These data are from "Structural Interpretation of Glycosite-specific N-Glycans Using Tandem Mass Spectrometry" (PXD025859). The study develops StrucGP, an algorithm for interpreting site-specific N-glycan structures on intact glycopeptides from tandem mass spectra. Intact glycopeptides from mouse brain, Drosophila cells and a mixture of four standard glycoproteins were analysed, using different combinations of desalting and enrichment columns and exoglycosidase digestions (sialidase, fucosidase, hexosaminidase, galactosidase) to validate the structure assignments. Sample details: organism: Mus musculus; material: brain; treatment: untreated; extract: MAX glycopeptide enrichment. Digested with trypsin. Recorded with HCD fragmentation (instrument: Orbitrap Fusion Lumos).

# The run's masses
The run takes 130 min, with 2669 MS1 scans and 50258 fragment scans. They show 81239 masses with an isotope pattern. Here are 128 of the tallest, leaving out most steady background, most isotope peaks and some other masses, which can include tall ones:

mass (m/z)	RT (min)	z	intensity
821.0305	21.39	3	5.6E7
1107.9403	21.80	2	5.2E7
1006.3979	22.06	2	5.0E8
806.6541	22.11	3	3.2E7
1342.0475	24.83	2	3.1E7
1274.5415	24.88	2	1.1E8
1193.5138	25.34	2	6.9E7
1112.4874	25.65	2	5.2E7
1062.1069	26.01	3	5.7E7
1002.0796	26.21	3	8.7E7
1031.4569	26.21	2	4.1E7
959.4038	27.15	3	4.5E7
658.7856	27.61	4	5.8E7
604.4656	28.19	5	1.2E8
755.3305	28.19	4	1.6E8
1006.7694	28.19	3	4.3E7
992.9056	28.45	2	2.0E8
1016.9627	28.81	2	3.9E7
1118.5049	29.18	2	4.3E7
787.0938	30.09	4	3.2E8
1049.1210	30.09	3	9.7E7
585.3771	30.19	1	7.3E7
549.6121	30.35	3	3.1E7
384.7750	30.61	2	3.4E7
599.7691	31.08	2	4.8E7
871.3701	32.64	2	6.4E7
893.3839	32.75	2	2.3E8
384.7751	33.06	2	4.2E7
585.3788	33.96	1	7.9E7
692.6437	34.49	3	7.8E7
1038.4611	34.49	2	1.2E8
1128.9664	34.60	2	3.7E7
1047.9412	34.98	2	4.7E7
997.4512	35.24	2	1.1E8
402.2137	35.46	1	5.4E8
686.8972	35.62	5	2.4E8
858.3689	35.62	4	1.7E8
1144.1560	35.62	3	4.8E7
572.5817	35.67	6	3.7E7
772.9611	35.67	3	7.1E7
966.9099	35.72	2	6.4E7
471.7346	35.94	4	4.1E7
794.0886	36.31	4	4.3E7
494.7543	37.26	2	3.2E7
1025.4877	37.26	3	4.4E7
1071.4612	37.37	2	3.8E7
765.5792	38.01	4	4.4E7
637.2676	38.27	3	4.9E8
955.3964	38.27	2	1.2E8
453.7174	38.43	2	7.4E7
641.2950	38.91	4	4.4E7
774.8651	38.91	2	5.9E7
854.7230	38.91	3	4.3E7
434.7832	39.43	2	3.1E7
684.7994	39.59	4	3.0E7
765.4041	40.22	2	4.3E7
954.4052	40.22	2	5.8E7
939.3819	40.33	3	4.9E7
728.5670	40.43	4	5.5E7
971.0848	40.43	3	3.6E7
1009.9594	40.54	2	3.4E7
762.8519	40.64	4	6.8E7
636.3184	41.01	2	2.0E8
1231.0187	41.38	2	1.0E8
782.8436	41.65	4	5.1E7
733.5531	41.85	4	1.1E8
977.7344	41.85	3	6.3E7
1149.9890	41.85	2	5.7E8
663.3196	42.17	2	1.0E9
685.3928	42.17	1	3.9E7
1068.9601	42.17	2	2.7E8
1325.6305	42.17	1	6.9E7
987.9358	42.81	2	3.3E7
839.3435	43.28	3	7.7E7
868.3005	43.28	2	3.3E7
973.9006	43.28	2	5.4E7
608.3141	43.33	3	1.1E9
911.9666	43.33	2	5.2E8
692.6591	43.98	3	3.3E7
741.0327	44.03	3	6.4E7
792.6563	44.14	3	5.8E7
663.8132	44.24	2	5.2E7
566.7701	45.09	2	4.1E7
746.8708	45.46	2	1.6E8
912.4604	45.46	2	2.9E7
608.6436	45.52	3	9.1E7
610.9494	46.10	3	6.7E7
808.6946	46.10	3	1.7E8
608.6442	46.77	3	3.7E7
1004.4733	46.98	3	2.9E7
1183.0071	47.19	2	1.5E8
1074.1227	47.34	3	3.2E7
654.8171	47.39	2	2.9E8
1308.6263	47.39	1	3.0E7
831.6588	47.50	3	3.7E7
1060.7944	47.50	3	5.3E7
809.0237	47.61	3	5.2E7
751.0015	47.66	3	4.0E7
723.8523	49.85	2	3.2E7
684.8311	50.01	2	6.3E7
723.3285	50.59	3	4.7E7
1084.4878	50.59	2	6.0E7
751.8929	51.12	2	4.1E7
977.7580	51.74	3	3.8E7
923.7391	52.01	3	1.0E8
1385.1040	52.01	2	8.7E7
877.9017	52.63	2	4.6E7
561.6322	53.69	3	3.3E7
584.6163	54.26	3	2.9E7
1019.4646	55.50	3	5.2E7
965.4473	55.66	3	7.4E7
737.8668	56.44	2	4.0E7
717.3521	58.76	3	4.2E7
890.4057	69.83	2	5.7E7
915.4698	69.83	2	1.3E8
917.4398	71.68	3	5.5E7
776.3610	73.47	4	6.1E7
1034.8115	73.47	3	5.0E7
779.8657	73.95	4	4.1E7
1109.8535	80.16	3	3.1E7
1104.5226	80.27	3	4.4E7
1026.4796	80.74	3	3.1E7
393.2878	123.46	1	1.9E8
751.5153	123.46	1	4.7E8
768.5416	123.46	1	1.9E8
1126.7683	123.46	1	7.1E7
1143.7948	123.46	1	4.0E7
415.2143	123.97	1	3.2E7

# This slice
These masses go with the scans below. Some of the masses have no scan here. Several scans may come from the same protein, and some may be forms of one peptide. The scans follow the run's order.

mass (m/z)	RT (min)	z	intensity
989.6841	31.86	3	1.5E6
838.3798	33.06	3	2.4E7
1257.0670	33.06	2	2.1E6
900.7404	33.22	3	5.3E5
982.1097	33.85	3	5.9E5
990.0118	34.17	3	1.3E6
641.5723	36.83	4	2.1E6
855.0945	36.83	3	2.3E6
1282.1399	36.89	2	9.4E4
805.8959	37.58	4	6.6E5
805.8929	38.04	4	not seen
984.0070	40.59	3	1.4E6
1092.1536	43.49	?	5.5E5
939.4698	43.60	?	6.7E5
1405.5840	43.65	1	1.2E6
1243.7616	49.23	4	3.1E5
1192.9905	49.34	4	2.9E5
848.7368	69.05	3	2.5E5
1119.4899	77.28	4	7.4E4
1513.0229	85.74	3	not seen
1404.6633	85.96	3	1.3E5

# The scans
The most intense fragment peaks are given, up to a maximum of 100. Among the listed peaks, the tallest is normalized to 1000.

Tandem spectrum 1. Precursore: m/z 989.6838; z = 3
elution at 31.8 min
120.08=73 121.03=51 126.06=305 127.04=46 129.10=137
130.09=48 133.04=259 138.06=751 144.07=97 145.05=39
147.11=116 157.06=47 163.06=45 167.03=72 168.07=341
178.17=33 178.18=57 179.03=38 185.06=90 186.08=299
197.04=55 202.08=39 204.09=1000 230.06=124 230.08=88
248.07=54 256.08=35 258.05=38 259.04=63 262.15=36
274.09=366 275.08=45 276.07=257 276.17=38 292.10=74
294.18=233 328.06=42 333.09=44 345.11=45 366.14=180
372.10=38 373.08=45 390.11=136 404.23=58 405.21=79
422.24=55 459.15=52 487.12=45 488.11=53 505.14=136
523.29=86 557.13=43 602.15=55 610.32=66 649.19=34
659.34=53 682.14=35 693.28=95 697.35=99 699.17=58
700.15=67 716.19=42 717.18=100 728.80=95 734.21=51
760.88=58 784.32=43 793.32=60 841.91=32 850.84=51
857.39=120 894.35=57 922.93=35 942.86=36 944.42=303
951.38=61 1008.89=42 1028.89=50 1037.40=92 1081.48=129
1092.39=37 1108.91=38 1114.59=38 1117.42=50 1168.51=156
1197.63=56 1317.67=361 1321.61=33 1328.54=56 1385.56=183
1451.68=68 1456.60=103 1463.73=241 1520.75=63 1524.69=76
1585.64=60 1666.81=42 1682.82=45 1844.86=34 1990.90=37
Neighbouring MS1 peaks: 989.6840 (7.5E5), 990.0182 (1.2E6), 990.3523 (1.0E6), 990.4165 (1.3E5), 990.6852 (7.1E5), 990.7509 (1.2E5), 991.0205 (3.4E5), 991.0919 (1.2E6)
Peak annotations:
m/z 944.42: y8
m/z 133.04: a1
m/z 276.07: b2
m/z 294.18: y2
m/z 1385.56: y12
m/z 1168.51: y10
m/z 129.10: y1-H2O
m/z 390.11: b3
m/z 505.14: b4
m/z 1081.48: y9
m/z 857.39: y7
m/z 147.11: y1
m/z 1456.60: y13
m/z 717.18: b6-NH3
m/z 697.35: y6
m/z 728.80: y13^2+
m/z 693.28: y12^2+
m/z 1037.40: y19^2+
m/z 523.29: y4
m/z 405.21: y3-NH3
m/z 120.08: immonium F
m/z 610.32: y5
m/z 951.38: y17^2+
m/z 793.32: y14^2+
m/z 1585.64: y14
m/z 404.23: y3-H2O
m/z 894.35: y16^2+
m/z 1328.54: y11
m/z 422.24: y3
m/z 602.15: b5-NH3
m/z 248.07: a2
m/z 488.11: b4-NH3
m/z 459.15: int DNDN
m/z 850.84: y15^2+
m/z 734.21: b6
m/z 1028.89: y19-NH3^2+
m/z 1117.42: y20^2+
m/z 130.09: y1-NH3
m/z 345.11: int DND
m/z 487.12: b4-H2O
m/z 373.08: b3-NH3
m/z 333.09: int DC[+57.0215]G
m/z 784.32: y14-H2O^2+
m/z 1008.89: y18^2+
m/z 716.19: b6-H2O
m/z 258.05: b2-H2O
m/z 1108.91: y20-NH3^2+
m/z 276.17: y2-H2O
m/z 372.10: b3-H2O
m/z 942.86: y17-NH3^2+
Call: C[+57.0215]DNDNDC[+57.0215]GDNSDEAGC[+57.0215]SHSC[+57.0215]SSTQFK
Probability: 99%

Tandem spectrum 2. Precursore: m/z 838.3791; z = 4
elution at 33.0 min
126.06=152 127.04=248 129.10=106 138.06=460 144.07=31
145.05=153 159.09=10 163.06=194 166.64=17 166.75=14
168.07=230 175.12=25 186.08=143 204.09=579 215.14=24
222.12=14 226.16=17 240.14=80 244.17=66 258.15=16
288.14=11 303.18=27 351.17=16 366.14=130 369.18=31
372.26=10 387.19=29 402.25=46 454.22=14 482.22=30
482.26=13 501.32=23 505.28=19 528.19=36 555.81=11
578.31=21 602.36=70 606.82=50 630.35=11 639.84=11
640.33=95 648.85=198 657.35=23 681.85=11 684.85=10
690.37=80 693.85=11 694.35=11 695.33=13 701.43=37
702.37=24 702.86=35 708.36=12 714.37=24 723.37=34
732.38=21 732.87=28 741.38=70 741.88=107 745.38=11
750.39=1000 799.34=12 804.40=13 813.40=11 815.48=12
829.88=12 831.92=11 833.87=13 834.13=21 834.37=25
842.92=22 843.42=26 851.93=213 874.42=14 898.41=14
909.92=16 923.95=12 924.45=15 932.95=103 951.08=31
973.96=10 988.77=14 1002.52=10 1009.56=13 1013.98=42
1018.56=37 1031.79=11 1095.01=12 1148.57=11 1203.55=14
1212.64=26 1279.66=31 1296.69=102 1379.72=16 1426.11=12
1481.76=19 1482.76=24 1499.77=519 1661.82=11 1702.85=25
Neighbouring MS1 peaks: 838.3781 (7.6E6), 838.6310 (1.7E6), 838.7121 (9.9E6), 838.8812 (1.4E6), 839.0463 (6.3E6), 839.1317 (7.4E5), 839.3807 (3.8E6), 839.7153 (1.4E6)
Peak annotations:
m/z 750.39: Y1^2+
m/z 204.09: HexNAc oxonium
m/z 1499.77: Y1
m/z 138.06: HexNAc fragment oxonium
m/z 168.07: HexNAc-2H2O oxonium
m/z 851.93: Y2^2+
m/z 648.85: Y0^2+
m/z 186.08: HexNAc-H2O oxonium
m/z 366.14: HexHexNAc oxonium
m/z 932.95: Y3^2+
m/z 1296.69: Y0
m/z 602.36: y5
m/z 402.25: y3
m/z 1013.98: Y4^2+
m/z 701.43: y6
m/z 528.19: Hex2HexNAc oxonium
m/z 144.07: HexNAc fragment oxonium
m/z 482.22: b4
m/z 303.18: y2
m/z 175.12: y1
m/z 1702.85: Y2
m/z 501.32: y4
m/z 505.28: y9^2+
m/z 454.22: a4
m/z 1009.56: y9
m/z 695.33: b6
m/z 815.48: y7
m/z 1095.01: Y5^2+
m/z 288.14: b2
m/z 555.81: y10^2+
m/z 159.09: immonium W
Call: WTGHNVTVVQR carrying about 2054 Da of N-glycan of unsettled composition
Probability: 90%

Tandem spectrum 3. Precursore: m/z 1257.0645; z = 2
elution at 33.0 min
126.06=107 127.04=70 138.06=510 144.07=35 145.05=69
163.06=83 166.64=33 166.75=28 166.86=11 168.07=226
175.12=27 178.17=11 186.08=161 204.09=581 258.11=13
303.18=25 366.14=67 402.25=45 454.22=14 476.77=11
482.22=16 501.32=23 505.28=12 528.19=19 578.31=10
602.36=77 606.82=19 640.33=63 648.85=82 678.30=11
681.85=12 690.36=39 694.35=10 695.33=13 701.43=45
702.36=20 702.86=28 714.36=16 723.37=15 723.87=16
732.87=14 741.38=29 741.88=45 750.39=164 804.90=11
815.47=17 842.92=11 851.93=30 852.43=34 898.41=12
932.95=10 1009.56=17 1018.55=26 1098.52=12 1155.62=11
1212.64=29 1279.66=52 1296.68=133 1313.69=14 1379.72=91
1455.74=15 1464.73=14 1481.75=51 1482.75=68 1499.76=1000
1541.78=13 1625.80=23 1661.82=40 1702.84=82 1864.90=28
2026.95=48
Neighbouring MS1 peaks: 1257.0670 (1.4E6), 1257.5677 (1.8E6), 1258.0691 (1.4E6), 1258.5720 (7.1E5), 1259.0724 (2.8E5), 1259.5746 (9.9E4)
Peak annotations:
m/z 1499.76: Y1
m/z 204.09: HexNAc oxonium
m/z 138.06: HexNAc fragment oxonium
m/z 168.07: HexNAc-2H2O oxonium
m/z 750.39: Y1^2+
m/z 186.08: HexNAc-H2O oxonium
m/z 1296.68: Y0
m/z 648.85: Y0^2+
m/z 1702.84: Y2
m/z 602.36: y5
m/z 366.14: HexHexNAc oxonium
m/z 2026.95: Y4
m/z 701.43: y6
m/z 402.25: y3
m/z 144.07: HexNAc fragment oxonium
m/z 852.43: Y2^2+ isotope
m/z 851.93: Y2^2+
m/z 1864.90: Y3
m/z 175.12: y1
m/z 303.18: y2
m/z 501.32: y4
m/z 528.19: Hex2HexNAc oxonium
m/z 1009.56: y9
m/z 815.47: y7
m/z 482.22: b4
m/z 454.22: a4
m/z 695.33: b6
m/z 505.28: y9^2+
m/z 476.77: y8^2+
m/z 678.30: b6-NH3
m/z 932.95: Y3^2+
Call: WTGHNVTVVQR with an N-glycan of about 1216 Da, composition not settled
Probability: 90%

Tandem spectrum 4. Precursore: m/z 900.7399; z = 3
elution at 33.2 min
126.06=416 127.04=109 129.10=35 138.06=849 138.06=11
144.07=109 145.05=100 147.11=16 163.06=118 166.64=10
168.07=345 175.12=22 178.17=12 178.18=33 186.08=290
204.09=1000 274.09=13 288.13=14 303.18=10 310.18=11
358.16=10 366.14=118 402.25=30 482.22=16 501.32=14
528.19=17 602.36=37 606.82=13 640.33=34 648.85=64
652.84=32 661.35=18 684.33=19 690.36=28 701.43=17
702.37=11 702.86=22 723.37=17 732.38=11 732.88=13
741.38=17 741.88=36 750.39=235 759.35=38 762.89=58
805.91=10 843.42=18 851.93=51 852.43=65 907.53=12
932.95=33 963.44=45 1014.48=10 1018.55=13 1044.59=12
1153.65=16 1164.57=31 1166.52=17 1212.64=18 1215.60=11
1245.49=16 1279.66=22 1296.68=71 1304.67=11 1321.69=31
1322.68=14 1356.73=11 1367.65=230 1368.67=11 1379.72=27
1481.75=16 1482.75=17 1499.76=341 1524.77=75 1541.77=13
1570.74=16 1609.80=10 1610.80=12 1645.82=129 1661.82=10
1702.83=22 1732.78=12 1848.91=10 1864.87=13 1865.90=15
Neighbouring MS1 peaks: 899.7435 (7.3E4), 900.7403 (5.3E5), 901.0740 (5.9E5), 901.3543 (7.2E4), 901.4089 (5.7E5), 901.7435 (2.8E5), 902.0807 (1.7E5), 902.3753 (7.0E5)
Peak annotations:
m/z 204.09: HexNAc oxonium
m/z 138.06: HexNAc fragment oxonium
m/z 168.07: HexNAc-2H2O oxonium
m/z 1499.76: Y1
m/z 186.08: HexNAc-H2O oxonium
m/z 750.39: Y1^2+
m/z 1645.82: Y1+Fuc
m/z 366.14: HexHexNAc oxonium
m/z 144.07: HexNAc fragment oxonium
m/z 1296.68: Y0
m/z 852.43: Y2^2+ isotope
m/z 648.85: Y0^2+
m/z 851.93: Y2^2+
m/z 602.36: y5
m/z 932.95: Y3^2+
m/z 402.25: y3
m/z 175.12: y1
m/z 528.19: Hex2HexNAc oxonium
m/z 701.43: y6
m/z 482.22: b4
m/z 501.32: y4
m/z 288.13: b2
m/z 303.18: y2
m/z 1848.91: Y2+Fuc
Call: WTGHN[+1403.5073]VTVVQR
Probability: 90%

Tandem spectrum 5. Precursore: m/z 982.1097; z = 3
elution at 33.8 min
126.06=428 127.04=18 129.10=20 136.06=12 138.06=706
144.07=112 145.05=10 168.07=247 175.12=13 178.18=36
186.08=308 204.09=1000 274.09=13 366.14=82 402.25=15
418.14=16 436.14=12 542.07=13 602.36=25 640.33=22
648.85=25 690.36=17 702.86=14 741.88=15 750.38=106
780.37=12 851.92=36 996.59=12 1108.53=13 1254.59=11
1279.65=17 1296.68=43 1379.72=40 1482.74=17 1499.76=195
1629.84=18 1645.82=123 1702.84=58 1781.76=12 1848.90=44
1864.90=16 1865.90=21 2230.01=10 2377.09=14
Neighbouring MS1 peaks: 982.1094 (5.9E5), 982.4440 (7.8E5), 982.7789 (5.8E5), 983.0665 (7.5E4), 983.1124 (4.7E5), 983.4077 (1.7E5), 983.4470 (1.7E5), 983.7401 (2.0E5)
Peak annotations:
m/z 204.09: HexNAc oxonium
m/z 138.06: HexNAc fragment oxonium
m/z 186.08: HexNAc-H2O oxonium
m/z 168.07: HexNAc-2H2O oxonium
m/z 1499.76: Y1
m/z 1645.82: Y1+Fuc
m/z 144.07: HexNAc fragment oxonium
m/z 750.38: Y1^2+
m/z 366.14: HexHexNAc oxonium
m/z 1702.84: Y2
m/z 1848.90: Y2+Fuc
m/z 1296.68: Y0
m/z 851.92: Y2^2+
m/z 648.85: Y0^2+
m/z 602.36: y5
m/z 1865.90: Y3 isotope
m/z 1864.90: Y3
m/z 402.25: y3
m/z 175.12: y1
Call: WTGHN[+1647.6132]VTVVQR
Probability: 90%

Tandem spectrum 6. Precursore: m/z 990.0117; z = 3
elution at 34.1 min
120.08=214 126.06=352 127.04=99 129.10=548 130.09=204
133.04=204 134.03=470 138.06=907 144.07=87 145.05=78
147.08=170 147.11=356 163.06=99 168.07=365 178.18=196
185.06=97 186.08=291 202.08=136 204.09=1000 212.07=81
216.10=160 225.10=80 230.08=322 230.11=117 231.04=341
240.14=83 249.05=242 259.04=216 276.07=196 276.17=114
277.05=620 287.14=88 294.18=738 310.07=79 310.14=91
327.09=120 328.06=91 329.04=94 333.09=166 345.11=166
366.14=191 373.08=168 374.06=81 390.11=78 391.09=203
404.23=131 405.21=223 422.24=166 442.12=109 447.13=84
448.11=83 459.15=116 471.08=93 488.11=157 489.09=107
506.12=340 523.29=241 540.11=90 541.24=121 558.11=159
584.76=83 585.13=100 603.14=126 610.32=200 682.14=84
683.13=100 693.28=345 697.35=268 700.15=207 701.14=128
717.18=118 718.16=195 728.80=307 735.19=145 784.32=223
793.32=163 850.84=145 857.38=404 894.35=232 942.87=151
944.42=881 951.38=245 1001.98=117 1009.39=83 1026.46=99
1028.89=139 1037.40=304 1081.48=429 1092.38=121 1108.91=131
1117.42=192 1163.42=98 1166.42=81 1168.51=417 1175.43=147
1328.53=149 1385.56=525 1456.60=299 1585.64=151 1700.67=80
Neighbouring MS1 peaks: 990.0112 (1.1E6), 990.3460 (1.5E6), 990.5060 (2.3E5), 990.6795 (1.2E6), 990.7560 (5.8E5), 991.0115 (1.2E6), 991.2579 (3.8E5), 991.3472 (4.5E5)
Against scan 1, the neutral mass is about 0.98 Da heavier. The peaks in common include that scan's y13^2+, y14, y14^2+, y15^2+, y16^2+, y17^2+, y19^2+ and y20^2+. Moved by the same mass: scan 1's b3 to 391.09, b4 to 506.12, b6 to 735.19.
Peak annotations:
m/z 944.42: y8
m/z 294.18: y2
m/z 129.10: y1-H2O
m/z 1385.56: y12
m/z 1081.48: y9
m/z 1168.51: y10
m/z 857.38: y7
m/z 147.11: y1
m/z 693.28: y12^2+
m/z 506.12: b4
m/z 230.08: int DN
m/z 728.80: y13^2+
m/z 1037.40: y19^2+
m/z 1456.60: y13
m/z 697.35: y6
m/z 951.38: y17^2+
m/z 523.29: y4
m/z 894.35: y16^2+
m/z 784.32: y14-H2O^2+
m/z 405.21: y3-NH3
m/z 120.08: immonium F
m/z 130.09: y1-NH3
m/z 133.04: a1
m/z 391.09: b3
m/z 610.32: y5
m/z 276.07: b2
m/z 718.16: b6-NH3
m/z 1117.42: y20^2+
m/z 373.08: b3-H2O
m/z 333.09: int DC[+57.0215]G
m/z 422.24: y3
m/z 345.11: int N[+0.9840]DN
m/z 793.32: y14^2+
m/z 488.11: b4-H2O
m/z 942.87: y17-NH3^2+
m/z 1585.64: y14
m/z 1328.53: y11
m/z 850.84: y15^2+
m/z 735.19: b6
m/z 1028.89: y19-NH3^2+
m/z 202.08: int NS
m/z 1108.91: y20-NH3^2+
m/z 404.23: y3-H2O
m/z 603.14: b5-NH3
m/z 541.24: y9^2+
m/z 717.18: b6-H2O
m/z 230.11: int TQ
m/z 276.17: y2-H2O
m/z 489.09: b4-NH3
m/z 447.13: int NDC[+57.0215]G
m/z 584.76: y10^2+
m/z 448.11: int DC[+57.0215]GD
m/z 374.06: b3-NH3
m/z 1166.42: y21-NH3^2+
m/z 225.10: int SH
m/z 1700.67: y15
m/z 390.11: int NDC[+57.0215]
Call: C[+57.0215]DN[+0.9840]DNDC[+57.0215]GDNSDEAGC[+57.0215]SHSC[+57.0215]SSTQFK
Probability: 95%

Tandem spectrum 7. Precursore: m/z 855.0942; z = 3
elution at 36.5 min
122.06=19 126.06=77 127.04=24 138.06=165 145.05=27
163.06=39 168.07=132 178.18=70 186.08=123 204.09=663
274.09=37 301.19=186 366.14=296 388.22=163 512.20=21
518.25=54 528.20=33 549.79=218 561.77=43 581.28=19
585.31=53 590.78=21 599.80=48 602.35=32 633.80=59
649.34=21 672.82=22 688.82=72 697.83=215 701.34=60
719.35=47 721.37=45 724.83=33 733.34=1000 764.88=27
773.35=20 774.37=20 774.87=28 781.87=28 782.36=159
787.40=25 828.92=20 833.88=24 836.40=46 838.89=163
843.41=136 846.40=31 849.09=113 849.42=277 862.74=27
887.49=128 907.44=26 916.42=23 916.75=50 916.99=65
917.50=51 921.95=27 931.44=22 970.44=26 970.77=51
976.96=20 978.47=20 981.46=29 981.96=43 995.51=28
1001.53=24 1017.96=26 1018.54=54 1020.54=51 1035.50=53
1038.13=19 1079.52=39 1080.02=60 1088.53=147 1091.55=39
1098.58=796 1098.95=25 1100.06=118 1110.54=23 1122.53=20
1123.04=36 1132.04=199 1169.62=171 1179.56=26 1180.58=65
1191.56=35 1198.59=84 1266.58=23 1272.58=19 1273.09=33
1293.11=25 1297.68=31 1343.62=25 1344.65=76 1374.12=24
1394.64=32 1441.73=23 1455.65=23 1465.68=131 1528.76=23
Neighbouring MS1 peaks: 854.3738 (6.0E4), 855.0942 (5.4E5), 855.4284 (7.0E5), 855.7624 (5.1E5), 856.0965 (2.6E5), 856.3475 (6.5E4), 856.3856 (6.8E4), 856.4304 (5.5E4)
Peak annotations:
m/z 733.34: b14^2+
m/z 1098.58: y11
m/z 849.42: precursor-NH3^3+
m/z 549.79: y11^2+
m/z 697.83: b13^2+
m/z 1132.04: b22^2+
m/z 301.19: y3
m/z 1169.62: y12
m/z 388.22: y4
m/z 838.89: b16^2+
m/z 1088.53: b21^2+
m/z 1465.68: b14
m/z 887.49: y9
m/z 849.09: precursor-H2O^3+
m/z 688.82: b13-H2O^2+
m/z 1080.02: b21-NH3^2+
m/z 633.80: b12^2+
m/z 518.25: b9^2+
m/z 585.31: y12^2+
m/z 1035.50: b9
m/z 836.40: b7
m/z 721.37: b6
m/z 561.77: b10^2+
m/z 981.96: b19^2+ isotope
m/z 1079.52: b21-H2O^2+
m/z 1123.04: b22-H2O^2+
m/z 724.83: b14-NH3^2+
m/z 1394.64: b13
m/z 602.35: y6
m/z 1297.68: y13
m/z 981.46: b19^2+
m/z 781.87: b15^2+
m/z 764.88: y16^2+
m/z 921.95: y19^2+
m/z 907.44: b8
m/z 1179.56: b11
m/z 1001.53: y10
m/z 1528.76: y16
m/z 1441.73: y15
m/z 1266.58: b12
m/z 649.34: y13^2+
m/z 773.35: b15-NH3^2+
m/z 828.92: y17^2+
m/z 1122.53: b10
m/z 581.28: b11-H2O^2+
Call: REHANIDAQSGSQAPNPSTTISPGK
Probability: 99%

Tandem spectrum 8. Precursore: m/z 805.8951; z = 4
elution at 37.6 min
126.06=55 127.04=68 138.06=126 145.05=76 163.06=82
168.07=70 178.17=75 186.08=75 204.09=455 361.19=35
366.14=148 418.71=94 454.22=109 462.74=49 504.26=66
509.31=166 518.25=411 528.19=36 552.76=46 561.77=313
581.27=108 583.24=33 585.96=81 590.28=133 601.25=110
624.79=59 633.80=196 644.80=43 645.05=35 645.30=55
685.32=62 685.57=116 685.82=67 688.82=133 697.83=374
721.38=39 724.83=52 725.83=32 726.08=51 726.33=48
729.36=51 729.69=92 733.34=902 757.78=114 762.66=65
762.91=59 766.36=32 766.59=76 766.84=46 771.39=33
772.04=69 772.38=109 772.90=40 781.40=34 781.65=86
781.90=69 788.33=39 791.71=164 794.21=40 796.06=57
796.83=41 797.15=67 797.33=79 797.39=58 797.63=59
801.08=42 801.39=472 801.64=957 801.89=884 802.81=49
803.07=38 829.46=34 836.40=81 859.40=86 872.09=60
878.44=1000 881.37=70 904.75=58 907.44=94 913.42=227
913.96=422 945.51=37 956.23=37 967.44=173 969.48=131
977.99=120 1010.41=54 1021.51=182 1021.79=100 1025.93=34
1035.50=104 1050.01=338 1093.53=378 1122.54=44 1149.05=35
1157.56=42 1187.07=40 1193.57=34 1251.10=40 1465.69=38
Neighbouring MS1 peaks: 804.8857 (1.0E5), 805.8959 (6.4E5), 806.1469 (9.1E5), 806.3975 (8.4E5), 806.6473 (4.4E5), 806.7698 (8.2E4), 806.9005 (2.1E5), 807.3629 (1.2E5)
Peak annotations:
m/z 878.44: y17^2+
m/z 801.64: precursor-NH3^4+
m/z 733.34: b14^2+
m/z 801.89: precursor-NH3^4+ isotope
m/z 801.39: precursor-H2O^4+
m/z 913.96: y18^2+
m/z 518.25: b9^2+
m/z 1093.53: y22^2+
m/z 697.83: b13^2+
m/z 1050.01: y21^2+
m/z 561.77: b10^2+
m/z 633.80: b12^2+
m/z 1021.51: y20^2+
m/z 509.31: y5
m/z 590.28: b11^2+
m/z 688.82: b13-H2O^2+
m/z 969.48: y19-NH3^2+
m/z 977.99: y19^2+
m/z 772.38: y23^3+ isotope
m/z 454.22: b8^2+
m/z 581.27: b11-H2O^2+
m/z 1035.50: b9
m/z 907.44: b8
m/z 418.71: b7^2+
m/z 729.69: y22^3+ isotope
m/z 781.65: precursor-H3PO4^4+ isotope
m/z 585.96: y17^3+
m/z 836.40: b7
m/z 781.90: precursor-H3PO4^4+ 2nd isotope
m/z 772.04: y23^3+
m/z 624.79: b12-H2O^2+
m/z 904.75: b26^3+
m/z 724.83: b14-NH3^2+
m/z 729.36: y22^3+
m/z 552.76: b10-H2O^2+
m/z 1122.54: b10
m/z 1157.56: y23^2+
m/z 772.90: y15^2+
m/z 721.38: b6
m/z 1465.69: b14
m/z 361.19: b6^2+
m/z 1149.05: y23-NH3^2+
m/z 781.40: precursor-H3PO4^4+
m/z 829.46: y17-H3PO4^2+
Call: REHANIDAQSGSQAPNPSTTIS[+79.9663]PGKSPPPAK
Probability: 45%
Alternatives: REHANIDAQSGSQAPNPSTTISPGKS[+79.9663]PPPAK 15%; REHANIDAQSGSQAPNPS[+79.9663]TTISPGKSPPPAK 10%; REHANIDAQSGSQAPNPSTT[+79.9663]ISPGKSPPPAK 10%; something else 20%

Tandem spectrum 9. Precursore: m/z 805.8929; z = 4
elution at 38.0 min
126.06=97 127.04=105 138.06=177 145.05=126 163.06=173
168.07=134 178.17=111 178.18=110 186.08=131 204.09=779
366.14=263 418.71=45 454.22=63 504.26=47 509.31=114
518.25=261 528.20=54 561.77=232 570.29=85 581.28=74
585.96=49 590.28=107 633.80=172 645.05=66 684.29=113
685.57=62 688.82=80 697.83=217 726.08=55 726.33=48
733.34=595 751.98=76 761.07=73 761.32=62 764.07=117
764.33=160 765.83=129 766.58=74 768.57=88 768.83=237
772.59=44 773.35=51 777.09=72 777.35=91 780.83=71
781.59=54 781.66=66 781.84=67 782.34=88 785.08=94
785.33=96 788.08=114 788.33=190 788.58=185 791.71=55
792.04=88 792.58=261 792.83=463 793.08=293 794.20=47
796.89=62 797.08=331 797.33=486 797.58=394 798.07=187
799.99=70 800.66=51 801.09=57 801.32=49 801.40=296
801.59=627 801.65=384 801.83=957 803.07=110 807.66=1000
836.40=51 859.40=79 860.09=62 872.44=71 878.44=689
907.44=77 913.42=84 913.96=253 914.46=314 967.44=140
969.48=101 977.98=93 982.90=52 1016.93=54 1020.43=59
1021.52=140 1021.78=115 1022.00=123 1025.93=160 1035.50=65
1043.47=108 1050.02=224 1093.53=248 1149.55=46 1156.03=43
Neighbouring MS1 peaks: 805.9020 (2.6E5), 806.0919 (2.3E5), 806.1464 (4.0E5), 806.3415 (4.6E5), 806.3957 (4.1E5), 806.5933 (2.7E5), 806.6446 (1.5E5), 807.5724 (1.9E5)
Peak annotations:
m/z 878.44: y17^2+
m/z 733.34: b14^2+
m/z 914.46: y18^2+ isotope
m/z 518.25: b9^2+
m/z 913.96: y18^2+
m/z 1093.53: y22^2+
m/z 561.77: b10^2+
m/z 1050.02: y21^2+
m/z 697.83: b13^2+
m/z 633.80: b12^2+
m/z 509.31: y5
m/z 590.28: b11^2+
m/z 969.48: y19-NH3^2+
m/z 977.98: y19^2+
m/z 688.82: b13-H2O^2+
m/z 907.44: b8
m/z 581.28: b11-H2O^2+
m/z 1035.50: b9
m/z 454.22: b8^2+
m/z 773.35: b15-NH3^2+
m/z 836.40: b7
m/z 585.96: y17^3+
m/z 418.71: b7^2+
Call: REHANIDAQSGSQAPNPSTTIS[+79.9663]PGKSPPPAK
Probability: 40%
Alternatives: REHANIDAQSGSQAPNPSTTISPGKS[+79.9663]PPPAK 25%; REHANIDAQSGSQAPNPS[+79.9663]TTISPGKSPPPAK 5%; REHANIDAQSGSQAPNPSTT[+79.9663]ISPGKSPPPAK 5%; something else 25%

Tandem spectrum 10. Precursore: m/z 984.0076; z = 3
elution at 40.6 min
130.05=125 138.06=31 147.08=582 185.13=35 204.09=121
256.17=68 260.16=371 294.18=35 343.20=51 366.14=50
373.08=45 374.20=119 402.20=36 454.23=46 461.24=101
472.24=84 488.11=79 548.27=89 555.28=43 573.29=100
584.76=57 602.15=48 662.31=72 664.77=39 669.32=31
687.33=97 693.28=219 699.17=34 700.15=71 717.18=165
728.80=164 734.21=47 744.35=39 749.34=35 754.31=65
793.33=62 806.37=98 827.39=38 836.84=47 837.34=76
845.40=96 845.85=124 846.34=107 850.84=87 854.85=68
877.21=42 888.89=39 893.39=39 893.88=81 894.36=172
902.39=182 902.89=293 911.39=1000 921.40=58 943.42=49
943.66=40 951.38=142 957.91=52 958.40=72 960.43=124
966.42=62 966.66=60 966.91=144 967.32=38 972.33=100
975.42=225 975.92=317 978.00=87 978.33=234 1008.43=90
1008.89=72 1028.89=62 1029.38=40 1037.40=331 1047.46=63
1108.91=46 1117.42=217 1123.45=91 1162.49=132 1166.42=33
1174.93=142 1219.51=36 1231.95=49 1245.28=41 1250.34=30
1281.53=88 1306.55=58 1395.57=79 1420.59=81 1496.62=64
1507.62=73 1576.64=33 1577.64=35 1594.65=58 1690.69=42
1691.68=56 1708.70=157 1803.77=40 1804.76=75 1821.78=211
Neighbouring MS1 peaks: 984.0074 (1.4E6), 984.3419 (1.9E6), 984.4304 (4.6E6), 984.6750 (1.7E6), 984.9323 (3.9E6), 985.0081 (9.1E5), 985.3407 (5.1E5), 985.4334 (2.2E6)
Relative to scan 1, the neutral mass is about 17.03 Da lighter. Recurring here: scan 1's y13^2+, y14^2+, y15^2+, y16^2+, y17^2+, y18^2+, y19^2+ and y20^2+. Moved by the same mass: that scan's b3 to 373.08, b4 to 488.11, b6 to 717.18.
Peak annotations:
m/z 1037.40: y19^2+
m/z 978.33: precursor-NH3^3+
m/z 693.28: y12^2+
m/z 1117.42: y20^2+
m/z 894.36: y16^2+
m/z 717.18: b6
m/z 728.80: y13^2+
m/z 1174.93: y21^2+
m/z 951.38: y17^2+
m/z 850.84: y15^2+
m/z 978.00: precursor-H2O^3+
m/z 488.11: b4
m/z 1008.89: y18^2+
m/z 700.15: b6-NH3
m/z 793.33: y14^2+
m/z 1028.89: y19-NH3^2+
m/z 584.76: y10^2+
m/z 1231.95: y22^2+
m/z 602.15: b5
m/z 1108.91: y20-NH3^2+
m/z 373.08: b3
m/z 877.21: b7
m/z 664.77: y11^2+
m/z 294.18: y2
m/z 699.17: b6-H2O
m/z 1166.42: y21-NH3^2+
m/z 1250.34: b11
Call: C[+57.0215]DN[-17.0265]DNDC[+57.0215]GDNSDEAGC[+57.0215]SHSC[+57.0215]SSTQFK
Probability: 70%
Alternatives: something else 30%

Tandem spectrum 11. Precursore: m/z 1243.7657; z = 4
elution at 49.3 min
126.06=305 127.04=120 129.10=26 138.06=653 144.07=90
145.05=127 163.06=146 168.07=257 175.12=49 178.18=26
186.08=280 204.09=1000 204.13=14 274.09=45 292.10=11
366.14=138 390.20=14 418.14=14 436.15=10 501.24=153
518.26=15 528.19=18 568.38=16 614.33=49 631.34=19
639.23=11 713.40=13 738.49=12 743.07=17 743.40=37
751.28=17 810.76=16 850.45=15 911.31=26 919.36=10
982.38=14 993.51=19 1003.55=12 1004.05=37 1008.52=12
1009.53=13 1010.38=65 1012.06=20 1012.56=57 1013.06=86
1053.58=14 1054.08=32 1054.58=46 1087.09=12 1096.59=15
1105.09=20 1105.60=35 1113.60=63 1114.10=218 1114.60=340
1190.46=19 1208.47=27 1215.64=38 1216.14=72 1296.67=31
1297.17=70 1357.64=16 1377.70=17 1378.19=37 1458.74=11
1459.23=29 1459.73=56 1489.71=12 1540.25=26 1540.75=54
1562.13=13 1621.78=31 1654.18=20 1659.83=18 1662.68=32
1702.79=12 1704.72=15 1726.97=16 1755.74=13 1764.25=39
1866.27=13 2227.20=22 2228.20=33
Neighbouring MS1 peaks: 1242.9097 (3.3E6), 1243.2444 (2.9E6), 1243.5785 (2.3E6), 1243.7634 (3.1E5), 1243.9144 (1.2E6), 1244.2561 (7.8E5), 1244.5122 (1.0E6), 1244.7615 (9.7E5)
Peak annotations:
m/z 204.09: HexNAc oxonium
m/z 138.06: HexNAc fragment oxonium
m/z 186.08: HexNAc-H2O oxonium
m/z 168.07: HexNAc-2H2O oxonium
m/z 366.14: HexHexNAc oxonium
m/z 144.07: HexNAc fragment oxonium
m/z 1010.38: b8
m/z 1764.25: Y1^2+
m/z 1662.68: Y0^2+
m/z 1208.47: b10
m/z 129.10: y1-H2O
m/z 911.31: b7
m/z 1190.46: b10-H2O
m/z 993.51: y9
m/z 631.34: y6
m/z 528.19: Hex2HexNAc oxonium
m/z 751.28: b6
m/z 518.26: y5
m/z 390.20: y4
m/z 204.13: y2
m/z 982.38: a8
Call: MGC[+57.0215]QHHC[+57.0215]VPTPSGPTC[+57.0215]YC[+57.0215]NSSFQLQADGK, glycosylated (about 1648 Da of glycan, composition uncertain)
Probability: 90%

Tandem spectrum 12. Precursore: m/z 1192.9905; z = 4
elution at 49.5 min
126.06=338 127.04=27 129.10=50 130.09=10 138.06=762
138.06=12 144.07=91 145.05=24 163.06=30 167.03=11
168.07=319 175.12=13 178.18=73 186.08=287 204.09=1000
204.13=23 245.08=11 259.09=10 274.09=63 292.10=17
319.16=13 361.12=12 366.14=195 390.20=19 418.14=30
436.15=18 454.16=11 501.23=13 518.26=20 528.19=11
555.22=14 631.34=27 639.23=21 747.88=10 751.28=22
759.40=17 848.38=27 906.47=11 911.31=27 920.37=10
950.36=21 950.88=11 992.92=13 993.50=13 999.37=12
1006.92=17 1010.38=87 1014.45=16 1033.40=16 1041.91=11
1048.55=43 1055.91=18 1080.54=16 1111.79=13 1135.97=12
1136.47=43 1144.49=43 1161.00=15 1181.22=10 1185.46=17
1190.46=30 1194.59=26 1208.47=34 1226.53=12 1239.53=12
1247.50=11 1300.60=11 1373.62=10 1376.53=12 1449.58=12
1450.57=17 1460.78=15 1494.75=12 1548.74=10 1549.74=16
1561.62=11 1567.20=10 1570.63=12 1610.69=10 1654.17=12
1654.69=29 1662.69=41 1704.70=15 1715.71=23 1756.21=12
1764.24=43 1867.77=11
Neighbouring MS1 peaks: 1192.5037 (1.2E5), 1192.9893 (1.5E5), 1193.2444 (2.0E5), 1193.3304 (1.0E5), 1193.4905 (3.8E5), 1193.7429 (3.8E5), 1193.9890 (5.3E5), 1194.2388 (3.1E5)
Peak annotations:
m/z 204.09: HexNAc oxonium
m/z 138.06: HexNAc fragment oxonium
m/z 168.07: HexNAc-2H2O oxonium
m/z 186.08: HexNAc-H2O oxonium
m/z 366.14: HexHexNAc oxonium
m/z 144.07: HexNAc fragment oxonium
m/z 1010.38: b8
m/z 129.10: y1-H2O
m/z 1764.24: Y1^2+
m/z 1662.69: Y0^2+
m/z 1208.47: b10
m/z 1190.46: b10-H2O
m/z 631.34: y6
m/z 911.31: b7
m/z 204.13: y2
m/z 751.28: b6
m/z 518.26: y5
m/z 390.20: y4
m/z 759.40: y7
m/z 1080.54: y10
m/z 993.50: y9
m/z 501.23: y5-NH3
m/z 319.16: y3
m/z 1449.58: b13
m/z 528.19: Hex2HexNAc oxonium
m/z 906.47: y8
m/z 130.09: y1-NH3
Call: MGC[+57.0215]QHHC[+57.0215]VPTPSGPTC[+57.0215]YC[+57.0215]NSSFQLQADGK, glycosylated (about 1445 Da of glycan, composition uncertain)
Probability: 90%

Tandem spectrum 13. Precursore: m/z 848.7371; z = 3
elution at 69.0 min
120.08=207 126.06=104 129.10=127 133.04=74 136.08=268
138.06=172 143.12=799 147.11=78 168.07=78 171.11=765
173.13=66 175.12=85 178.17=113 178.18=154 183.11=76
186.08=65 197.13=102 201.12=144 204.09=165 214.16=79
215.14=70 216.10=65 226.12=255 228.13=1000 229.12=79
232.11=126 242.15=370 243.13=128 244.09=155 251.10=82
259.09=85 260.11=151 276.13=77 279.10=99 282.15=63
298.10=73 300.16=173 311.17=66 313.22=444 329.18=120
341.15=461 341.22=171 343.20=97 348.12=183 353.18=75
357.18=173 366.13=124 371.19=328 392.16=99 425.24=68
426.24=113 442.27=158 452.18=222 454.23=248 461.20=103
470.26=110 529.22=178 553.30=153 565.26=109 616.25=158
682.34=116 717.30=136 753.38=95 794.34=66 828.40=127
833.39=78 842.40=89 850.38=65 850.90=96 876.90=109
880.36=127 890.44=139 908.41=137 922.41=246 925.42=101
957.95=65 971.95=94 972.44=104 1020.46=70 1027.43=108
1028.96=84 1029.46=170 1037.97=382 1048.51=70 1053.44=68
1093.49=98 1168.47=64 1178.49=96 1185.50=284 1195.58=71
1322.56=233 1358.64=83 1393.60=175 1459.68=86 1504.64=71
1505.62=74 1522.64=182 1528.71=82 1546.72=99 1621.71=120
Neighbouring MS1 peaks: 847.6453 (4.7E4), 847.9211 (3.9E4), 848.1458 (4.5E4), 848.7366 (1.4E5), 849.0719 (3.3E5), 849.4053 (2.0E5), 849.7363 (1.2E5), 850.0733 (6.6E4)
Peak annotations:
m/z 228.13: b3
m/z 143.12: a2
m/z 171.11: b2
m/z 341.15: int PQD
m/z 313.22: a4
m/z 1037.97: y18^2+
m/z 242.15: int AGL
m/z 371.19: int AGLE
m/z 1185.50: y10
m/z 136.08: immonium Y
m/z 454.23: int PQDL
m/z 1322.56: y11
m/z 120.08: immonium F
m/z 1522.64: y13
m/z 529.22: y4
m/z 1393.60: y12
m/z 357.18: int QDL
m/z 300.16: int GLE
m/z 341.22: b4
m/z 1029.46: y18-NH3^2+
m/z 442.27: a5
m/z 616.25: y5
m/z 553.30: int PQDLV
m/z 717.30: y6
m/z 880.36: y7
m/z 1621.71: y14
m/z 682.34: int PQDLVE
m/z 470.26: b5
m/z 1027.43: y8
m/z 925.42: y16^2+
m/z 392.16: y3
m/z 1093.49: y19-H2O^2+
m/z 1028.96: y18-H2O^2+
m/z 1505.62: y13-NH3
m/z 133.04: immonium C(cam)
m/z 1504.64: y13-H2O
m/z 1168.47: y10-NH3
m/z 282.15: int GLE-H2O
Call: VAGLEPQDLVEAHGTFYTSHC[+57.0215]VN
Probability: 99%

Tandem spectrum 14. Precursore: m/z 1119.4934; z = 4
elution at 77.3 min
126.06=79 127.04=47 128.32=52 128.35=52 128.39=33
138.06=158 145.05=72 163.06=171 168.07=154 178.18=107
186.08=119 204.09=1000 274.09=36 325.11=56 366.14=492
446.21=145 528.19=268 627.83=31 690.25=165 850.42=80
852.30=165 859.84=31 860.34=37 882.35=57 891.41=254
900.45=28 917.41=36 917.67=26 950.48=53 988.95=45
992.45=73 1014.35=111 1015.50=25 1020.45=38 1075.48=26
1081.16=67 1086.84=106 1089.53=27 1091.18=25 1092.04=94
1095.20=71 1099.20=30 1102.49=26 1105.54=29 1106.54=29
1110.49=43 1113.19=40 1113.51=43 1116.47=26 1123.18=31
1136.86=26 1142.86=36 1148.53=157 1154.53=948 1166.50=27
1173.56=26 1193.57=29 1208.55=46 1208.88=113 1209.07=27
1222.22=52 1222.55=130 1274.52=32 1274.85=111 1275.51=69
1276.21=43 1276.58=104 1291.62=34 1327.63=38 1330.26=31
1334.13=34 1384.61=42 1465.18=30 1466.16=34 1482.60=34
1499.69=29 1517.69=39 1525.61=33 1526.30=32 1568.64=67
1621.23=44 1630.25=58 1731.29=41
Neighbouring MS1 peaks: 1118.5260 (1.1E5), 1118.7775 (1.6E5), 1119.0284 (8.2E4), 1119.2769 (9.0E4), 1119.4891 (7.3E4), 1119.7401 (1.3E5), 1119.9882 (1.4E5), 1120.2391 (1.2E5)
Peak annotations: none made
Call: none found

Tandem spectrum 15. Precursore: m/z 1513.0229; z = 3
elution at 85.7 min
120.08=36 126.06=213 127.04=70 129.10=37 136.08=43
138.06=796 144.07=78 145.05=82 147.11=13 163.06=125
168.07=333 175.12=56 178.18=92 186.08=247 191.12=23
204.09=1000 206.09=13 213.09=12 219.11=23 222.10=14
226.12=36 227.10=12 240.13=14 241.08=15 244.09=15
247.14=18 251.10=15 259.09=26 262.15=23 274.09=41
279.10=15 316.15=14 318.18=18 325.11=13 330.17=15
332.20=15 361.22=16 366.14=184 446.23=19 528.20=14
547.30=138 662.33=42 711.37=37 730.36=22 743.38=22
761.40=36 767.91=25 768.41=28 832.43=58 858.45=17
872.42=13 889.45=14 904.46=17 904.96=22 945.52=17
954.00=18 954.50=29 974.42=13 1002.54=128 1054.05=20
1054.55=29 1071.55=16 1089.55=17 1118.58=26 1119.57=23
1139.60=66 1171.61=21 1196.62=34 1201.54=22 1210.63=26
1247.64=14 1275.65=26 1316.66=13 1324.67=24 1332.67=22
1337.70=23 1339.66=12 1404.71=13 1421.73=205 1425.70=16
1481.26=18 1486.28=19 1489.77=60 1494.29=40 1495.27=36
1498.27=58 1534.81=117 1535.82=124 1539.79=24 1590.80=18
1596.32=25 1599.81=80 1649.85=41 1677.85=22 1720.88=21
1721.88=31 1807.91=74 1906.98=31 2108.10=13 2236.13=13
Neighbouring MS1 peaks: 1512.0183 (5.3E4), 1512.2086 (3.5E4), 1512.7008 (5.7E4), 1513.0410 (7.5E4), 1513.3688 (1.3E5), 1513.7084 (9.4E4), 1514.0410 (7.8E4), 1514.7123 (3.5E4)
Peak annotations:
m/z 204.09: HexNAc oxonium
m/z 138.06: HexNAc fragment oxonium
m/z 168.07: HexNAc-2H2O oxonium
m/z 186.08: HexNAc-H2O oxonium
m/z 1421.73: y13
m/z 366.14: HexHexNAc oxonium
m/z 547.30: y4
m/z 1002.54: y9
m/z 1535.82: y14 isotope
m/z 1534.81: y14
m/z 1599.81: Y1^2+
m/z 144.07: HexNAc fragment oxonium
m/z 1807.91: y17
m/z 1139.60: y10
m/z 1498.27: Y0^2+
m/z 832.43: y7
m/z 175.12: y1
m/z 662.33: y5
m/z 1649.85: y15
m/z 711.37: y13^2+
m/z 120.08: immonium F
m/z 761.40: y6
m/z 1196.62: y23^2+
m/z 1721.88: y16 isotope
m/z 1906.98: y18
m/z 1054.55: y20^2+ isotope
m/z 954.50: y18^2+ isotope
m/z 768.41: y14^2+ isotope
m/z 1210.63: y11
m/z 1118.58: y21^2+
m/z 1275.65: b13
m/z 767.91: y14^2+
m/z 1324.67: y12
m/z 219.11: b2
m/z 191.12: a2
m/z 262.15: y2
m/z 1332.67: y26^2+
m/z 743.38: b8-NH3
m/z 904.96: y17^2+ isotope
m/z 1171.61: b12-NH3
m/z 1720.88: y16
m/z 1054.05: y20^2+
m/z 954.00: y18^2+
m/z 904.46: y17^2+
m/z 945.52: y8
m/z 1089.55: b11
m/z 361.22: y3
m/z 1071.55: b11-H2O
m/z 330.17: int VET
m/z 332.20: b3
m/z 528.20: Hex2HexNAc oxonium
m/z 889.45: b9
m/z 872.42: b9-NH3
m/z 2236.13: y21
m/z 1404.71: y13-NH3
Call: AFIN[+1540.5285]GTGVETVVSADLPNAHGLAVDWVSR selected as M+1
Probability: 90%

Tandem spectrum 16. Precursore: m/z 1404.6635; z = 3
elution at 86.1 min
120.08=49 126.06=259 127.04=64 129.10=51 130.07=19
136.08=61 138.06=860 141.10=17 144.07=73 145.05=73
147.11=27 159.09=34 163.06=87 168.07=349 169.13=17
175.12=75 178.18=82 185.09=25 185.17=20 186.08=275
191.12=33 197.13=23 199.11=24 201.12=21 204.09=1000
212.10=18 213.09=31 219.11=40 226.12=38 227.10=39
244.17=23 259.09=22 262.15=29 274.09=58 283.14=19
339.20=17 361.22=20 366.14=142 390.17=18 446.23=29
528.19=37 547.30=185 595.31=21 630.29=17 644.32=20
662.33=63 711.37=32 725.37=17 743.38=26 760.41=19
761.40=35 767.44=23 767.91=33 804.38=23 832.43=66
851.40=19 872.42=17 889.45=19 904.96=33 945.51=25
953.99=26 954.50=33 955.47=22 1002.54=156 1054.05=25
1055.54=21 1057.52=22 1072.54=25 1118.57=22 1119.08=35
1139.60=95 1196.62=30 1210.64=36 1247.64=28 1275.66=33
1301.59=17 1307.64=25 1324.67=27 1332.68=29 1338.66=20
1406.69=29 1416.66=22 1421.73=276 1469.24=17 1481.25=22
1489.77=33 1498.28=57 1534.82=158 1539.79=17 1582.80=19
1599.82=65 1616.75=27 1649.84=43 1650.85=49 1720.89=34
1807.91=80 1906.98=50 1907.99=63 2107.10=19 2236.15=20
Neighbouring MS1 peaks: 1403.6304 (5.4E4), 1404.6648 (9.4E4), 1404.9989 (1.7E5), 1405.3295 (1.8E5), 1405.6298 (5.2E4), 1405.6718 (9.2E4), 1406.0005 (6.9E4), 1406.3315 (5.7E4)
Peak annotations:
m/z 204.09: HexNAc oxonium
m/z 138.06: HexNAc fragment oxonium
m/z 168.07: HexNAc-2H2O oxonium
m/z 1421.73: y13
m/z 186.08: HexNAc-H2O oxonium
m/z 547.30: y4
m/z 1534.82: y14
m/z 1002.54: y9
m/z 366.14: HexHexNAc oxonium
m/z 1139.60: y10
m/z 1807.91: y17
m/z 175.12: y1
m/z 144.07: HexNAc fragment oxonium
m/z 832.43: y7
m/z 1599.82: Y1^2+
m/z 1907.99: y18 isotope
m/z 662.33: y5
m/z 1498.28: Y0^2+
m/z 1906.98: y18
m/z 1650.85: y15 isotope
m/z 120.08: immonium F
m/z 1649.84: y15
m/z 219.11: b2
m/z 528.19: Hex2HexNAc oxonium
m/z 1210.64: y11
m/z 761.40: y6
m/z 1119.08: y21^2+ isotope
m/z 1720.89: y16
m/z 159.09: immonium W
m/z 1275.66: b13
m/z 954.50: y18^2+ isotope
m/z 191.12: a2
m/z 767.91: y14^2+
m/z 711.37: y13^2+
m/z 1196.62: y23^2+
m/z 262.15: y2
m/z 1332.68: y26^2+
m/z 1324.67: y12
m/z 953.99: y18^2+
m/z 743.38: b8-NH3
m/z 1307.64: y12-NH3
m/z 945.51: y8
m/z 1054.05: y20^2+
m/z 1118.57: y21^2+
m/z 201.12: int TV
m/z 361.22: y3
m/z 2236.15: y21
m/z 2107.10: y20
m/z 889.45: b9
m/z 283.14: int PNA
m/z 760.41: b8
m/z 212.10: int PN
m/z 872.42: b9-NH3
Call: AFIN[+1216.4229]GTGVETVVSADLPNAHGLAVDWVSR
Probability: 90%

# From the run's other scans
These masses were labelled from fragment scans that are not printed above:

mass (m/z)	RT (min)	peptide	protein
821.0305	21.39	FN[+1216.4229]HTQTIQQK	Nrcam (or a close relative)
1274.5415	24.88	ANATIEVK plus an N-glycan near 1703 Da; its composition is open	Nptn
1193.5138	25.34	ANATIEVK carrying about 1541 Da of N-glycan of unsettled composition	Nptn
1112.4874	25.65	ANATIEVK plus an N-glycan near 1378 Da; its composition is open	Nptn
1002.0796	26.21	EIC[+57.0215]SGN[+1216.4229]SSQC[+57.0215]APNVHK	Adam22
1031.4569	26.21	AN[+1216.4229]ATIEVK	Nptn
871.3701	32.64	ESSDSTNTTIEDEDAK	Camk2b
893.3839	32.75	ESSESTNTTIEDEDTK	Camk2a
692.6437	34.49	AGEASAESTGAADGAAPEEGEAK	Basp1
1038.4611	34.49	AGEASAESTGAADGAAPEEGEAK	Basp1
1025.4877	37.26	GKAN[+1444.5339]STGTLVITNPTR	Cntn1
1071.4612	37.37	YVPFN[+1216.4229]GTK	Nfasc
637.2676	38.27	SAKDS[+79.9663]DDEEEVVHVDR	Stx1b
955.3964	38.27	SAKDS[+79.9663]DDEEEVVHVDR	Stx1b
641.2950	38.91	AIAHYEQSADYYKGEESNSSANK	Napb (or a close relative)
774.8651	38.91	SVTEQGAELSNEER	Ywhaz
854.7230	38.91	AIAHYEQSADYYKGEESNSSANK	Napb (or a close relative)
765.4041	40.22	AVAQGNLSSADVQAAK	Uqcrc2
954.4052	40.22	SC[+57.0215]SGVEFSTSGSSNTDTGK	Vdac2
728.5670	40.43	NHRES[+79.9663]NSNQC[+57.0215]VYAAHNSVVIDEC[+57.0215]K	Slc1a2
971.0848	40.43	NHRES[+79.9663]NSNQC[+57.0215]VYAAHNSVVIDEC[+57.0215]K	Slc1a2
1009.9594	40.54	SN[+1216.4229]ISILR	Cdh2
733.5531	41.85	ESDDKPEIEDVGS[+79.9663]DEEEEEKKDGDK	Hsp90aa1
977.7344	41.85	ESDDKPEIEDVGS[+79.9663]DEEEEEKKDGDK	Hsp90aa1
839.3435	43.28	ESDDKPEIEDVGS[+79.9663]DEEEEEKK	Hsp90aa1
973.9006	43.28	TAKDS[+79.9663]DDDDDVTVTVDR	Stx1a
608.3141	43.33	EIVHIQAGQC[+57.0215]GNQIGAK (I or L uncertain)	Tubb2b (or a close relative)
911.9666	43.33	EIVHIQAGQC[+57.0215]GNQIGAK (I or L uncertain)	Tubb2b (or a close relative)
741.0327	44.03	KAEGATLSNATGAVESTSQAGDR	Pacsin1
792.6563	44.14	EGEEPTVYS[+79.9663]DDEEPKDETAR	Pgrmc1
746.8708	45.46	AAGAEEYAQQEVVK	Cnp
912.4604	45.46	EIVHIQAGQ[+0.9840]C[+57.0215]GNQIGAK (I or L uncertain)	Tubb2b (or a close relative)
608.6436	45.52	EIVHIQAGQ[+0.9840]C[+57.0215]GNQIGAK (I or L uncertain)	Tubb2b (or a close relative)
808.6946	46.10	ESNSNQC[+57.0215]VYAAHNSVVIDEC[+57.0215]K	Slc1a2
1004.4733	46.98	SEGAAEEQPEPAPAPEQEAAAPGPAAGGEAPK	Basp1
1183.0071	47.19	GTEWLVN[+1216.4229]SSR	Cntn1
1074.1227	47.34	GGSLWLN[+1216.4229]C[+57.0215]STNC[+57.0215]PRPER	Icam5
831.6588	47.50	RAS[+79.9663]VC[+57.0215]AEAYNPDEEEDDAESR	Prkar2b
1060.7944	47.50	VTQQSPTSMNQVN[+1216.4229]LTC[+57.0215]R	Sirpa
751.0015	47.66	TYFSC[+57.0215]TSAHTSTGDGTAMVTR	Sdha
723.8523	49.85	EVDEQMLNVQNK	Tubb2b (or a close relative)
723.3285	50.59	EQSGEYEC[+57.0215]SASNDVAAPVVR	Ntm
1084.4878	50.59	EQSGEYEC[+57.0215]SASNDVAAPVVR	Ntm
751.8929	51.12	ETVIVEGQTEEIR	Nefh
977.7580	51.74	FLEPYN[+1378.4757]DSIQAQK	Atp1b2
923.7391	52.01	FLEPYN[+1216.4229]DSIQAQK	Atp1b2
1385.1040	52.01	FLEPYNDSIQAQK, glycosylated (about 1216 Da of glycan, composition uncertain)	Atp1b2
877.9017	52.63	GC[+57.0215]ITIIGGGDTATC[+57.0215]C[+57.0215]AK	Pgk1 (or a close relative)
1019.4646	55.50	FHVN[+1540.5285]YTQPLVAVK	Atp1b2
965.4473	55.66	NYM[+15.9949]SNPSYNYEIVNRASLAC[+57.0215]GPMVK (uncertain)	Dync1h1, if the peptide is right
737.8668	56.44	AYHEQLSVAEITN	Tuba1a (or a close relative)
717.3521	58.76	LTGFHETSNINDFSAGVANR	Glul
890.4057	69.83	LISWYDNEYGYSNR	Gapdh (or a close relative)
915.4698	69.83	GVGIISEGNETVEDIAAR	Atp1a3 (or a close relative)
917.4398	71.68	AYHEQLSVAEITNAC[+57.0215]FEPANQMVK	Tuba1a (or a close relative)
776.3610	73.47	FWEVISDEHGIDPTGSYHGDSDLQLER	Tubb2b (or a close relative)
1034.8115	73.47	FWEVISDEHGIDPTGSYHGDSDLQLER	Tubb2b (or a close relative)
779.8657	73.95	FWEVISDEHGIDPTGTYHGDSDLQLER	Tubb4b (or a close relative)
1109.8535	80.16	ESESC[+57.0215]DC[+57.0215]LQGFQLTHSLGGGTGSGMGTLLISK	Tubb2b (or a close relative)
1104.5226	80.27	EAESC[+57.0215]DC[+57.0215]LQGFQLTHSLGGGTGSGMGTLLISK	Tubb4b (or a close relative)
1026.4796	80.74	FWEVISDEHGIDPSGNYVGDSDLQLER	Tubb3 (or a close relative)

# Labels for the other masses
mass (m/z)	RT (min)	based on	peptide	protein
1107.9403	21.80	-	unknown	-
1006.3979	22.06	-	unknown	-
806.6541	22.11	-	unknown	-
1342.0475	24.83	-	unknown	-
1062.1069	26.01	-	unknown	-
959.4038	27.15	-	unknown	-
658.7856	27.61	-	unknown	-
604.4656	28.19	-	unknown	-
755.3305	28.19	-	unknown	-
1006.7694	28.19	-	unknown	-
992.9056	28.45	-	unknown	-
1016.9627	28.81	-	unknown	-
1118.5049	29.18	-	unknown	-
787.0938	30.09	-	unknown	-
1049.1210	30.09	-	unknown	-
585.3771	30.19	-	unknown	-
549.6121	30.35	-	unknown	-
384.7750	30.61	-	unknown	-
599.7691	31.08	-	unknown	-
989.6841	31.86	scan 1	C[+57.0215]DNDNDC[+57.0215]GDNSDEAGC[+57.0215]SHSC[+57.0215]SSTQFK	Lrp1
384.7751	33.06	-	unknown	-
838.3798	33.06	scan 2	WTGHNVTVVQR plus an N-glycan near 2054 Da; its composition is open	Lrp1
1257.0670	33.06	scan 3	WTGHNVTVVQR carrying about 1216 Da of N-glycan of unsettled composition	Lrp1
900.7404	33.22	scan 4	WTGHN[+1403.5073]VTVVQR	Lrp1
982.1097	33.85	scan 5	WTGHN[+1647.6132]VTVVQR	Lrp1
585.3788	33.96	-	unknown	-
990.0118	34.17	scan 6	C[+57.0215]DN[+0.9840]DNDC[+57.0215]GDNSDEAGC[+57.0215]SHSC[+57.0215]SSTQFK	Lrp1
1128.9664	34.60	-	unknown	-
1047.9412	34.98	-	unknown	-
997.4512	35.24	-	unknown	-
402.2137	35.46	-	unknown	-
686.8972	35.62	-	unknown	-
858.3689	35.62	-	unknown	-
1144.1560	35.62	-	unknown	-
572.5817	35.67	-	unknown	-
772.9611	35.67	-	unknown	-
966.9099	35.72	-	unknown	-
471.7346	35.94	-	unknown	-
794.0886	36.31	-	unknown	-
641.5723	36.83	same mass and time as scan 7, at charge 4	REHANIDAQSGSQAPNPSTTISPGK	Sirt2
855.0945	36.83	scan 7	REHANIDAQSGSQAPNPSTTISPGK	Sirt2
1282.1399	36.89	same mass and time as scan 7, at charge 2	REHANIDAQSGSQAPNPSTTISPGK	Sirt2
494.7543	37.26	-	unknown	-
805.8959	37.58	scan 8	REHANIDAQSGSQAPNPSTTIS[+79.9663]PGKSPPPAK (only a guess)	Sirt2, if the peptide is right
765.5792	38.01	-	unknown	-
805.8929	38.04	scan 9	REHANIDAQSGSQAPNPSTTIS[+79.9663]PGKSPPPAK (only a guess)	Sirt2, if the peptide is right
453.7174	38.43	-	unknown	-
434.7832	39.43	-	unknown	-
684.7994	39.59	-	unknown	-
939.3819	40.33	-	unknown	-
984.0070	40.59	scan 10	C[+57.0215]DN[-17.0265]DNDC[+57.0215]GDNSDEAGC[+57.0215]SHSC[+57.0215]SSTQFK (uncertain)	Lrp1, if the peptide is right
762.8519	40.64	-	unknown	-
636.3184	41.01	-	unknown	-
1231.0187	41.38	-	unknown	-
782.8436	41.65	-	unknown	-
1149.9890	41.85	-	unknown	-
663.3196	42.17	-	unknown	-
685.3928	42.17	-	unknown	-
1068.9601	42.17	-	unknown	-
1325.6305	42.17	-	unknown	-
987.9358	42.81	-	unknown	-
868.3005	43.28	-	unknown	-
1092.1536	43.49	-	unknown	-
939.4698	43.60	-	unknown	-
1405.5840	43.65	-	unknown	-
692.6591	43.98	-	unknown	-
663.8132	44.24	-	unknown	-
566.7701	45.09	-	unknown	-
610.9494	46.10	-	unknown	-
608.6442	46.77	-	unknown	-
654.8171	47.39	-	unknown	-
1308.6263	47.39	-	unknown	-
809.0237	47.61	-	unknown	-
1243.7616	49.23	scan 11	MGC[+57.0215]QHHC[+57.0215]VPTPSGPTC[+57.0215]YC[+57.0215]NSSFQLQADGK carrying about 1648 Da of N-glycan of unsettled composition	Lrp1
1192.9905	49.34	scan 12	MGC[+57.0215]QHHC[+57.0215]VPTPSGPTC[+57.0215]YC[+57.0215]NSSFQLQADGK carrying about 1445 Da of N-glycan of unsettled composition	Lrp1
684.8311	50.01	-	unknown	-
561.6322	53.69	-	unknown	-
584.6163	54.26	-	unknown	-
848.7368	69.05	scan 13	VAGLEPQDLVEAHGTFYTSHC[+57.0215]VN	Sirt2
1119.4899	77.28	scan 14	unknown	-
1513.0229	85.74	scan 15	AFIN[+1540.5285]GTGVETVVSADLPNAHGLAVDWVSR selected as M+1	Lrp1
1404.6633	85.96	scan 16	AFIN[+1216.4229]GTGVETVVSADLPNAHGLAVDWVSR	Lrp1
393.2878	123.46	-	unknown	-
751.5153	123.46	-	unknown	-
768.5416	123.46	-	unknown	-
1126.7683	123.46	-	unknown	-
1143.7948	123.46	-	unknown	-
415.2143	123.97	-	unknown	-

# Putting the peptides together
- Scans 1, 2, 3, 4, 5, 6, 11, 12, 15 and 16: 4 peptides of Prolow-density lipoprotein receptor-related protein 1 (Lrp1, Q91ZX7). These scans cover residues 119-147, 997-1022, 1508-1518 and 1643-1671 of its 4545 residues. Scan 10 may belong here too.
- Scans 7 and 13: 2 peptides of NAD-dependent protein deacetylase sirtuin-2 (Sirt2, Q8VDQ8). These scans cover residues 175-197 and 347-371 of its 389 residues. Scans 8 and 9 may belong here too.